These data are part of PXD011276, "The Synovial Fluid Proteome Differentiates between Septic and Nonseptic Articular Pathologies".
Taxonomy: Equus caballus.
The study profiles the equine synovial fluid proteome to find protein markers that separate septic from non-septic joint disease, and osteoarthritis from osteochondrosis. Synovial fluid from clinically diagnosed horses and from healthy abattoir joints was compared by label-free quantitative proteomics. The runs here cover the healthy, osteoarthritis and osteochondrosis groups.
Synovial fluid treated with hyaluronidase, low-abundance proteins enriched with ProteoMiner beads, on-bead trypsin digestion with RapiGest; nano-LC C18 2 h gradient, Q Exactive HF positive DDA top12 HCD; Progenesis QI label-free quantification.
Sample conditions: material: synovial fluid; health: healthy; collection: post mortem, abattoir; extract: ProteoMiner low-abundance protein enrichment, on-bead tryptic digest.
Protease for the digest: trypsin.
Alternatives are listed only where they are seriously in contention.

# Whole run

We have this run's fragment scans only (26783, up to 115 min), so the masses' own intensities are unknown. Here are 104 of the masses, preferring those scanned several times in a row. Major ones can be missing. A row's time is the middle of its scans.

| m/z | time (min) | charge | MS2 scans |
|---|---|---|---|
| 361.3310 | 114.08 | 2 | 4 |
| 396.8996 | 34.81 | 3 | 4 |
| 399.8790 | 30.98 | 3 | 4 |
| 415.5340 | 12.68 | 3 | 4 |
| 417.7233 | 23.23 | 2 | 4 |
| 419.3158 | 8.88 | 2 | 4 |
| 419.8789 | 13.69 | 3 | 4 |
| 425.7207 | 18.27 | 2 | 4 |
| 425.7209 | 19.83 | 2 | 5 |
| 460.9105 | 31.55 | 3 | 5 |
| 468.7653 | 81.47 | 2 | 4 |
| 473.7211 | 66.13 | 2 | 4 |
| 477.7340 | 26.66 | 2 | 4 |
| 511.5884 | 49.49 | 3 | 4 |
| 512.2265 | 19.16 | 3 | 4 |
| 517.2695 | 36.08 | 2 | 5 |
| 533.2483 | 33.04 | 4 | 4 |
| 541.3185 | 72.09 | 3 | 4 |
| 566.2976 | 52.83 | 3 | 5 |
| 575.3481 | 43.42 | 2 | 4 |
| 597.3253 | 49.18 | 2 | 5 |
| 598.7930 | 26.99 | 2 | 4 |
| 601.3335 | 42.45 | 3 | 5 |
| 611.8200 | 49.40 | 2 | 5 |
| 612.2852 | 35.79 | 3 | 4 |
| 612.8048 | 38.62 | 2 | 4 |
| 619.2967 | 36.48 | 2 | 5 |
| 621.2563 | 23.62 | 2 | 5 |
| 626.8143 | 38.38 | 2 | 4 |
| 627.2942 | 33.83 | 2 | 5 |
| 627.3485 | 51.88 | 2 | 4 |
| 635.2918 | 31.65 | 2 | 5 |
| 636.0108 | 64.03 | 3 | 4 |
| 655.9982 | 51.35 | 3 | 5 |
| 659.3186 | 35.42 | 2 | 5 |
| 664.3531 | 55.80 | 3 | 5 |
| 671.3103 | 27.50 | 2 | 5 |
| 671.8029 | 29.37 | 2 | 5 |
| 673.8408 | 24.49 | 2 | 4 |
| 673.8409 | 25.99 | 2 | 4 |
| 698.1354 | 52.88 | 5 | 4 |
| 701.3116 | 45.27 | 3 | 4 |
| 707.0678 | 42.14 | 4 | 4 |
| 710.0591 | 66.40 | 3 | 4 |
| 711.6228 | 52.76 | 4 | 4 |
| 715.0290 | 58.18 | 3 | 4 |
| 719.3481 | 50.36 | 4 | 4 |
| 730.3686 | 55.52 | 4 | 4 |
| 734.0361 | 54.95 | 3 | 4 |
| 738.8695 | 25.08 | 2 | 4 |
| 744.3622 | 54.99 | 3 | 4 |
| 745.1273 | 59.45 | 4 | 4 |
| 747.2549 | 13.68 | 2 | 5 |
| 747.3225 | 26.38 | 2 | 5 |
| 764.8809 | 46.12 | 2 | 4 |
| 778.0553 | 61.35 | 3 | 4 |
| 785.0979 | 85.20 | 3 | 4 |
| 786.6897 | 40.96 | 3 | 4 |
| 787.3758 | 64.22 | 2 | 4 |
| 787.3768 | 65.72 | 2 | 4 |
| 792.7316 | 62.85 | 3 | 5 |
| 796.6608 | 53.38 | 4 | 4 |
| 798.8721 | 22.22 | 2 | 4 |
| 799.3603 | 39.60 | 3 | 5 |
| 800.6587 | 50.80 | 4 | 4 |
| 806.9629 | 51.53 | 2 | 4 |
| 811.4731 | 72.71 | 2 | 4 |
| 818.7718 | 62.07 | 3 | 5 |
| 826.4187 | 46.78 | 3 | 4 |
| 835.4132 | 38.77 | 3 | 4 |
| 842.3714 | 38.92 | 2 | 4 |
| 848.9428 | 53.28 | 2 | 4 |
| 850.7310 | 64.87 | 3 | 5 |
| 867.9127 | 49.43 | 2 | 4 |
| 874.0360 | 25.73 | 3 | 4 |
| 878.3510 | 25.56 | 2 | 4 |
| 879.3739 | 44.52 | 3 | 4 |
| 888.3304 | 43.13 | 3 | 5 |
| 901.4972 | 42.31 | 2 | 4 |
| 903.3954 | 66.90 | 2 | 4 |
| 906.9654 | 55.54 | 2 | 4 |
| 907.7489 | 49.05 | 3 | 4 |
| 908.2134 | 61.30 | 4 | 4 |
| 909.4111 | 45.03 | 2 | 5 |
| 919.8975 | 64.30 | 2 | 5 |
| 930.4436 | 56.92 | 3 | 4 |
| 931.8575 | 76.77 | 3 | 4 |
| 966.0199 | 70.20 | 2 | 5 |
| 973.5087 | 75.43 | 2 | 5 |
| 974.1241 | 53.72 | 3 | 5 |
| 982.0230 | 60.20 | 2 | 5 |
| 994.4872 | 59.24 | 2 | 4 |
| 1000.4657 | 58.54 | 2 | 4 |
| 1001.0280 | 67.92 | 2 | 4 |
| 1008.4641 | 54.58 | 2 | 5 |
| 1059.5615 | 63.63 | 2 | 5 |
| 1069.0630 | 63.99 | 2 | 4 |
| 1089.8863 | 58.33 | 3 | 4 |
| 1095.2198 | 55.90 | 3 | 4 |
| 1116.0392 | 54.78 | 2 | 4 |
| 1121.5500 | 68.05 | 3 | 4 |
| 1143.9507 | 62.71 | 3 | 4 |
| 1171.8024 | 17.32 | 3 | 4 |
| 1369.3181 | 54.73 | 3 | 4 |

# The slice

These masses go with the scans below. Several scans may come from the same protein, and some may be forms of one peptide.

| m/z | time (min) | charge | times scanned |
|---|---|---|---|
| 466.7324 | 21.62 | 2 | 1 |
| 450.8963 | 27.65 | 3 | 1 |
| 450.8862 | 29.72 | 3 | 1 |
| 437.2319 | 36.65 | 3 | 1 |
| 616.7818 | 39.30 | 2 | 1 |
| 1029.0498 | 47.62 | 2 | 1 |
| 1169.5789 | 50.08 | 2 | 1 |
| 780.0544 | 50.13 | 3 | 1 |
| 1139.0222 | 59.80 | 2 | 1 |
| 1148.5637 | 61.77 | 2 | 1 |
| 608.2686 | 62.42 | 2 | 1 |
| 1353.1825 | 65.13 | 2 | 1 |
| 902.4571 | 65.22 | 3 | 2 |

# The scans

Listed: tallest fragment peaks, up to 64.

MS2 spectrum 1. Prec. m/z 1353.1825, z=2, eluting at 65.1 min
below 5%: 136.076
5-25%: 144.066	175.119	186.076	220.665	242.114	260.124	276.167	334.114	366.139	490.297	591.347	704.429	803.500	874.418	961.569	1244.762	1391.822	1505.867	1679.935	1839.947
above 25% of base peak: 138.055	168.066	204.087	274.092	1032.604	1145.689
Possible identities: {"TGTLESNYC[Carbamidomethyl]SSNFVLAGTVITTITR": "99%"}
Annotated peaks:
136.076 → imm(Y)
175.119 → y1+
242.114 → b3-H2O+
260.124 → b3+
276.167 → y2+
490.297 → y4+
591.347 → y5+
704.429 → y6+
803.500 → y7+
961.569 → y9+
1032.604 → y10+
1145.689 → y11+
1244.762 → y12+
1391.822 → y13+
1505.867 → y14+
1679.935 → y16+
1839.947 → y17+

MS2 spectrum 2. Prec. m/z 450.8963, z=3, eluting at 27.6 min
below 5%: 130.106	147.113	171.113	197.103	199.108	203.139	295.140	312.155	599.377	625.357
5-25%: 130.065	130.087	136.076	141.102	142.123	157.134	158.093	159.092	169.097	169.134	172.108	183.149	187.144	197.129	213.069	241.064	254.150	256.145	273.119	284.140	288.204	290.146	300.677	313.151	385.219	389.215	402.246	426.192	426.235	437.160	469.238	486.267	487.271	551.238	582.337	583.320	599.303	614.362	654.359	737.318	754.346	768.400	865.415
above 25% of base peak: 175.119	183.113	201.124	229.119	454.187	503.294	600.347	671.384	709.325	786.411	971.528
Possible identities: {"C[Pyro-carbamidomethyl]PGRPWKPVDR": "70%"}
Annotated peaks:
158.093 → y1-NH3+
159.092 → imm(W)
175.119 → y1+
213.069 → a2+
241.064 → b2+
273.119 → y2-NH3+
290.146 → y2+
312.155 → PVD internal
389.215 → y3+
426.192 → a4+
437.160 → b4-NH3+
454.187 → b4+
469.238 → y4-NH3+
486.267 → y4+
551.238 → b5+
614.362 → y5+
709.325 → a6+
737.318 → b6+
865.415 → b7+

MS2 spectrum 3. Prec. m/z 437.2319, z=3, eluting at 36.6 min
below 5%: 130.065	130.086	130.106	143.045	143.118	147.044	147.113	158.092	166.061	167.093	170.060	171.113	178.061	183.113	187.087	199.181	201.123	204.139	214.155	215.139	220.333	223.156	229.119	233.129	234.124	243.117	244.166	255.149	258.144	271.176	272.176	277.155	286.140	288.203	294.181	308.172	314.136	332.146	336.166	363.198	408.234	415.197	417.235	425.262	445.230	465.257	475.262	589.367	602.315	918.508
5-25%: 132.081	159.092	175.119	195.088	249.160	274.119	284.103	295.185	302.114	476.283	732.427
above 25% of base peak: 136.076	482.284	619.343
Possible identities: {"YLDWIHGHIR": "99%"}
Annotated peaks:
136.076 → imm(Y)
158.092 → y1-NH3+
159.092 → imm(W)
167.093 → HG-CO internal
175.119 → y1+
195.088 → HG internal
201.123 → LD-CO internal
229.119 → LD internal
249.160 → a2+
271.176 → y2-NH3+
274.119 → DW-CO internal
277.155 → b2+
288.203 → y2+
302.114 → DW internal
308.172 → IHG internal
332.146 → HGH internal
408.234 → y3-NH3+
415.197 → LDW internal
425.262 → y3+
445.230 → IHGH internal
465.257 → y4-NH3+
482.284 → y4+
602.315 → y5-NH3+
619.343 → y5+
732.427 → y6+
918.508 → y7+

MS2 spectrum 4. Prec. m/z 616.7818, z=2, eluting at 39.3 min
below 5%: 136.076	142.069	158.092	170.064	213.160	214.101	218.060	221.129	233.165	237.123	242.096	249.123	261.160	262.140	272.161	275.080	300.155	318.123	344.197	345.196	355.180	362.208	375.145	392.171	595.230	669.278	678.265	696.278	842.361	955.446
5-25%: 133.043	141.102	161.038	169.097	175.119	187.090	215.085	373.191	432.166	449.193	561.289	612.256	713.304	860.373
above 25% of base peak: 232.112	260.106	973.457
Possible identities: {"C[Carbamidomethyl]VLFTYGGC[Carbamidomethyl]R": "99%"}
Annotated peaks:
133.043 → a1+
136.076 → imm(Y)
158.092 → y1-NH3+
175.119 → y1+
213.160 → VL internal
218.060 → GC[Carbamidomethyl] internal
221.129 → FT-CO internal
232.112 → a2+
233.165 → LF-CO internal
242.096 → b2-H2O+
249.123 → FT internal
260.106 → b2+
261.160 → LF internal
275.080 → GGC[Carbamidomethyl] internal
318.123 → y2-NH3+
344.197 → LFT-H2O internal
345.196 → a3+
355.180 → b3-H2O+
362.208 → LFT internal
373.191 → b3+
375.145 → y3-NH3+
392.171 → y3+
432.166 → y4-NH3+
449.193 → y4+
595.230 → y5-NH3+
612.256 → y5+
696.278 → y6-NH3+
713.304 → y6+
842.361 → y7-H2O+
860.373 → y7+
955.446 → y8-H2O+
973.457 → y8+

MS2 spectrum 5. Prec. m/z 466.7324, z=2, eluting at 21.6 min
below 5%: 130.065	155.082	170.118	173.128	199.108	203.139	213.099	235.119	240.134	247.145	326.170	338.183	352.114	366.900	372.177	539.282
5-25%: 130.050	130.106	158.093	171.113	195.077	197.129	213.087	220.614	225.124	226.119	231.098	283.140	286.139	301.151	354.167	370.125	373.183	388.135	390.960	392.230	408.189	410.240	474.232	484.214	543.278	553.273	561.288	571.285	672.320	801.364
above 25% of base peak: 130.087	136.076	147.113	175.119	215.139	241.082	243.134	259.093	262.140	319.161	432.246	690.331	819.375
Possible identities: {"LEELDADK": "80%"}
Annotated peaks:
130.087 → y1-NH3+
147.113 → y1+
215.139 → a2+
225.124 → b2-H2O+
231.098 → EE-CO internal
241.082 → EE-H2O internal
243.134 → b2+
259.093 → EE internal
262.140 → y2+
354.167 → b3-H2O+
372.177 → b3+
543.278 → y5-H2O+
561.288 → y5+
672.320 → y6-H2O+
690.331 → y6+
801.364 → y7-H2O+
819.375 → y7+

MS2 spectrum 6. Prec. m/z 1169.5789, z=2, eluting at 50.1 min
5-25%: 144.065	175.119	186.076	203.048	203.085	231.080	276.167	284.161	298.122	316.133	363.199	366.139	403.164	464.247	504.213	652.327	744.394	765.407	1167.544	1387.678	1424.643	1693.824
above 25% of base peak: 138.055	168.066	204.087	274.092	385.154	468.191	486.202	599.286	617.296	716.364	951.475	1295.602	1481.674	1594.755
Possible identities: {"M[Oxidation]T[Dehydrated]ISTLVLGEGATDGEISTTSTR": "50%", "M[Oxidation]TIS[Dehydrated]TLVLGEGATDGEISTTSTR": "20%", "M[Oxidation]TIST[Dehydrated]LVLGEGATDGEISTTSTR": "15%"}
Annotated peaks (first sequence):
175.119 → y1+
203.085 → a2+
231.080 → b2+
276.167 → y2+
284.161 → T[Dehydrated]IS internal
363.199 → y3+
464.247 → y4+
652.327 → y6+
744.394 → b7+
765.407 → y7+
951.475 → y9+
1167.544 → y11+
1295.602 → y13+
1387.678 → b14+
1424.643 → y14+
1481.674 → y15+
1594.755 → y16+
1693.824 → y17+

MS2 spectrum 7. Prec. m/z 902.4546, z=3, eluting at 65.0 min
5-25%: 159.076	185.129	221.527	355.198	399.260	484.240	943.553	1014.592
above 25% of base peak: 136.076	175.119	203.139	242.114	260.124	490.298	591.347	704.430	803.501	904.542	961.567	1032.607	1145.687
Same neutral mass as scan 1, at another charge and at about the same time. The peaks in common include scan 1's y1+, y4+, y5+, y6+, y7+, y9+, y10+ and y11+.
Possible identities: {"TGTLESNYC[Carbamidomethyl]SSNFVLAGTVITTITR": "90%"}
Annotated peaks:
136.076 → imm(Y)
159.076 → b2+
175.119 → y1+
185.129 → LA internal
242.114 → b3-H2O+
260.124 → b3+
355.198 → b4-H2O+
484.240 → b5-H2O+
490.298 → y4+
591.347 → y5+
704.430 → y6+
803.501 → y7+
904.542 → y8+
943.553 → y9-H2O+
961.567 → y9+
1014.592 → y10-H2O+
1032.607 → y10+
1145.687 → y11+

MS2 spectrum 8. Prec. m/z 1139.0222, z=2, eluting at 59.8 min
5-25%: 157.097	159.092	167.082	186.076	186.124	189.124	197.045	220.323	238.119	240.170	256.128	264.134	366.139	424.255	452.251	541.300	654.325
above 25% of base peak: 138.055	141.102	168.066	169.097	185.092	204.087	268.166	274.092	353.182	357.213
Possible identities: {"GKFSSFWDSTFEDTTPSPAVA": "90%"}
Annotated peaks:
159.092 → imm(W)
169.097 → b2-NH3+
186.124 → b2+
189.124 → y2+
238.119 → SPA-H2O internal
256.128 → SPA internal
268.166 → PAV internal
353.182 → PSPA internal
357.213 → y4+
452.251 → PSPAV internal
541.300 → y6+
654.325 → b6+

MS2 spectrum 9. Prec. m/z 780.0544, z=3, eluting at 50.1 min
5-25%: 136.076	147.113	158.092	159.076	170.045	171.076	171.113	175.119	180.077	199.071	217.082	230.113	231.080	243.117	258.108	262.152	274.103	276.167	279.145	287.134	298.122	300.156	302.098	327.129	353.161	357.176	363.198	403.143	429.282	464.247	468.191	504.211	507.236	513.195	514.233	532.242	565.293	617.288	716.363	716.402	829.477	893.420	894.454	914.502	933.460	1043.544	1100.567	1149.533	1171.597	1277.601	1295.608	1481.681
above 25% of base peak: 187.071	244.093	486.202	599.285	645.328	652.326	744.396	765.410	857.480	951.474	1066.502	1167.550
Possible identities: {"M[Oxidation]T[Dehydrated]ISTLVLGEGATDGEISTTSTR": "45%", "M[Oxidation]TIS[Dehydrated]TLVLGEGATDGEISTTSTR": "25%", "M[Oxidation]TIST[Dehydrated]LVLGEGATDGEISTTSTR": "20%"}
Annotated peaks (first sequence):
158.092 → y1-NH3+
159.076 → GE-CO internal
171.113 → LG internal
175.119 → y1+
187.071 → GE internal
199.071 → TD-H2O internal
217.082 → TD internal
230.113 → GAT internal
231.080 → b2+
244.093 → GEG internal
258.108 → EGA internal
274.103 → TDG internal
276.167 → y2+
300.156 → LGE internal
302.098 → DGE internal
357.176 → LGEG internal
363.198 → y3+
464.247 → y4+
514.233 → b5-H2O+
532.242 → b5+
565.293 → y5+
645.328 → b6+
652.326 → y6+
716.402 → a7+
744.396 → b7+
765.410 → y7+
857.480 → b8+
894.454 → y8+
914.502 → b9+
933.460 → y9-H2O+
951.474 → y9+
1043.544 → b10+
1066.502 → y10+
1100.567 → b11+
1149.533 → y11-H2O+
1167.550 → y11+
1171.597 → b12+
1277.601 → y13-H2O+
1295.608 → y13+
1481.681 → y15+

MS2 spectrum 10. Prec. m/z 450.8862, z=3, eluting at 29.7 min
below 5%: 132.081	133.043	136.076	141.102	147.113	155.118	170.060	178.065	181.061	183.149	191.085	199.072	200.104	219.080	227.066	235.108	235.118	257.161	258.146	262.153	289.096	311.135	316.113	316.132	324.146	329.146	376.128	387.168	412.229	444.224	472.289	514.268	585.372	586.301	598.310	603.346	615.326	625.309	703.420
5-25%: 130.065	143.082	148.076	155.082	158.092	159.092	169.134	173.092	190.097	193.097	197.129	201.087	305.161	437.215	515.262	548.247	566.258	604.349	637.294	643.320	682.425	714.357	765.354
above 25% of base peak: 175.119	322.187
Possible identities: {"KWEAAGAAEDFR": "99%"}
Annotated peaks:
143.082 → AA internal
158.092 → b2++
159.092 → imm(W)
173.092 → EA-CO internal
175.119 → y1+
200.104 → AAG internal
201.087 → EA internal
305.161 → y2-NH3+
316.113 → AED internal
316.132 → WE internal
322.187 → y2+
329.146 → EAAG internal
387.168 → WEA internal
437.215 → y3+
444.224 → b3+
515.262 → b4+
548.247 → y4-H2O+
566.258 → y4+
586.301 → b5+
615.326 → a6+
625.309 → b6-H2O+
637.294 → y5+
643.320 → b6+
714.357 → b7+
765.354 → y7+

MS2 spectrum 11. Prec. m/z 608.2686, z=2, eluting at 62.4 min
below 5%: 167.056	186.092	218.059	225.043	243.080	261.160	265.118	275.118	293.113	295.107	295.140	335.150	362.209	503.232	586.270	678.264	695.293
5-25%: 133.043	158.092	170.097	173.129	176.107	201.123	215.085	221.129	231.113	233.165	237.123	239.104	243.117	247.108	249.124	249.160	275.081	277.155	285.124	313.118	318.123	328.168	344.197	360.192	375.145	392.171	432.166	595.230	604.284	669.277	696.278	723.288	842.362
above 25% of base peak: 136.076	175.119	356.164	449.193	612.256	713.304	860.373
Compared with scan 4, this peptide measures about 17.03 Da lighter. Recurring here: that scan's y1+, y3+, y4+, y5+, y6+ and y7+. Moved by the same mass: scan 4's b2+ to 243.080, b3+ to 356.164.
Possible identities: {"C[Pyro-carbamidomethyl]VLFTYGGC[Carbamidomethyl]R": "75%"}
Annotated peaks:
133.043 → imm(C(cam))
136.076 → imm(Y)
158.092 → y1-NH3+
175.119 → y1+
215.085 → a2+
218.059 → GC[Carbamidomethyl] internal
221.129 → FT-CO internal
231.113 → FT-H2O internal
233.165 → LF-CO internal
237.123 → TY-CO internal
243.080 → b2+
247.108 → TY-H2O internal
249.124 → FT internal
261.160 → LF internal
265.118 → TY internal
275.081 → GGC[Carbamidomethyl] internal
318.123 → y2-NH3+
328.168 → a3+
335.150 → y2+
344.197 → LFT-H2O internal
356.164 → b3+
362.209 → LFT internal
375.145 → y3-NH3+
392.171 → y3+
432.166 → y4-NH3+
449.193 → y4+
503.232 → b4+
586.270 → b5-H2O+
595.230 → y5-NH3+
604.284 → b5+
612.256 → y5+
695.293 → y6-H2O+
696.278 → y6-NH3+
713.304 → y6+
842.362 → y7-H2O+
860.373 → y7+

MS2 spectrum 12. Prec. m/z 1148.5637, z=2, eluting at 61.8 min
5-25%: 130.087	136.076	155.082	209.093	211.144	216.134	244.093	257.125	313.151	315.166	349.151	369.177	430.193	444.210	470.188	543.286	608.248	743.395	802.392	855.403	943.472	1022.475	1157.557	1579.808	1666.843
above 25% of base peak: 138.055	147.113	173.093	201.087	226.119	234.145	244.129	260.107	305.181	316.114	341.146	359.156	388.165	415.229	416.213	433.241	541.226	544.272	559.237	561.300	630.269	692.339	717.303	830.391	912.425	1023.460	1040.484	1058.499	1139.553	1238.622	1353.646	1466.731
Possible identities: {"AEDKDASLLDVVQGYMQQASK": "99%"}
Annotated peaks:
130.087 → y1-NH3+
136.076 → imm(Y)
147.113 → y1+
173.093 → a2+
201.087 → b2+
216.134 → y2-H2O+
234.145 → y2+
244.129 → DK internal
257.125 → QQ internal
260.107 → MQ internal
305.181 → y3+
315.166 → KDA internal
316.114 → b3+
349.151 → QGY internal
359.156 → DKD internal
388.165 → MQQ internal
415.229 → y4-H2O+
416.213 → y4-NH3+
430.193 → DKDA internal
433.241 → y4+
444.210 → b4+
541.226 → b5-H2O+
543.286 → y5-H2O+
544.272 → y5-NH3+
559.237 → b5+
561.300 → y5+
630.269 → b6+
692.339 → y6+
717.303 → b7+
802.392 → a8+
830.391 → b8+
855.403 → y7+
912.425 → y8+
943.472 → b9+
1022.475 → y9-H2O+
1023.460 → y9-NH3+
1040.484 → y9+
1058.499 → b10+
1139.553 → y10+
1238.622 → y11+
1353.646 → y12+
1466.731 → y13+
1579.808 → y14+
1666.843 → y15+

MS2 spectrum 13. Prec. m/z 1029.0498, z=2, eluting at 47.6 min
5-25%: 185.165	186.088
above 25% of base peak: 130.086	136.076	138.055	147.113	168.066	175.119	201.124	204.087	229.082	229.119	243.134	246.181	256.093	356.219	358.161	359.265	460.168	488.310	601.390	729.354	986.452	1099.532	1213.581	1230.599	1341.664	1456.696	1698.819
Possible identities: {"ERWLYTGLWHNLELVK": "55%"}
Annotated peaks:
130.086 → y1-NH3+
136.076 → imm(Y)
147.113 → y1+
246.181 → y2+
356.219 → LEL internal
359.265 → y3+
488.310 → y4+
601.390 → y5+
1456.696 → b11+
1698.819 → b13+

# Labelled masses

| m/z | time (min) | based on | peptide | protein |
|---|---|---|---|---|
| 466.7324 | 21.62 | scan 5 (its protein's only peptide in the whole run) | LEELDADK (uncertain) | ABCF2, if the peptide is right (rests on one peptide) |
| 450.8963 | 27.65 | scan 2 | C[Pyro-carbamidomethyl]PGRPWKPVDR (uncertain) | KNG1, if the peptide is right |
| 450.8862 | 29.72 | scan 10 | KWEAAGAAEDFR | a variant or close relative of Ig-like domain-containing protein (A0A3Q2HJE2) |
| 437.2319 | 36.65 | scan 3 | YLDWIHGHIR | PROC |
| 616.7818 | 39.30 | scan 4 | C[Carbamidomethyl]VLFTYGGC[Carbamidomethyl]R | AMBP |
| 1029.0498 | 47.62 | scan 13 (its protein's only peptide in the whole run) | ERWLYTGLWHNLELVK (uncertain) | BRIP1, if the peptide is right (rests on one peptide) |
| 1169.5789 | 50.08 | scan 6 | M[Oxidation]T[Dehydrated]ISTLVLGEGATDGEISTTSTR (site uncertain) | AMBP |
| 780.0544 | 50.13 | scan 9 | M[Oxidation]T[Dehydrated]ISTLVLGEGATDGEISTTSTR (site uncertain) | AMBP |
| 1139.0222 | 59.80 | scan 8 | GKFSSFWDSTFEDTTPSPAVA | APOC3 |
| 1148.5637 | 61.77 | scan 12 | AEDKDASLLDVVQGYMQQASK | APOC3 |
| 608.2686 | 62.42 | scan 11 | C[Pyro-carbamidomethyl]VLFTYGGC[Carbamidomethyl]R (uncertain) | AMBP, if the peptide is right |
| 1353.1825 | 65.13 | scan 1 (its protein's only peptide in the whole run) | TGTLESNYC[Carbamidomethyl]SSNFVLAGTVITTITR | PCOLCE2 (rests on one peptide) |
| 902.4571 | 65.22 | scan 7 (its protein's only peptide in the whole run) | TGTLESNYC[Carbamidomethyl]SSNFVLAGTVITTITR | PCOLCE2 (rests on one peptide) |

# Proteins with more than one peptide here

- Scans 4, 6 and 9: 2 peptides of Protein AMBP (AMBP, A0A5F5PEG5). These scans cover residues 63-85 and 312-321 of its 352 residues. Scan 11 may belong here too.
- Scans 8 and 12: 2 peptides of Apolipoprotein C-III (APOC3, P0DN28). These scans cover residues 19-39 and 77-97 of its 97 residues.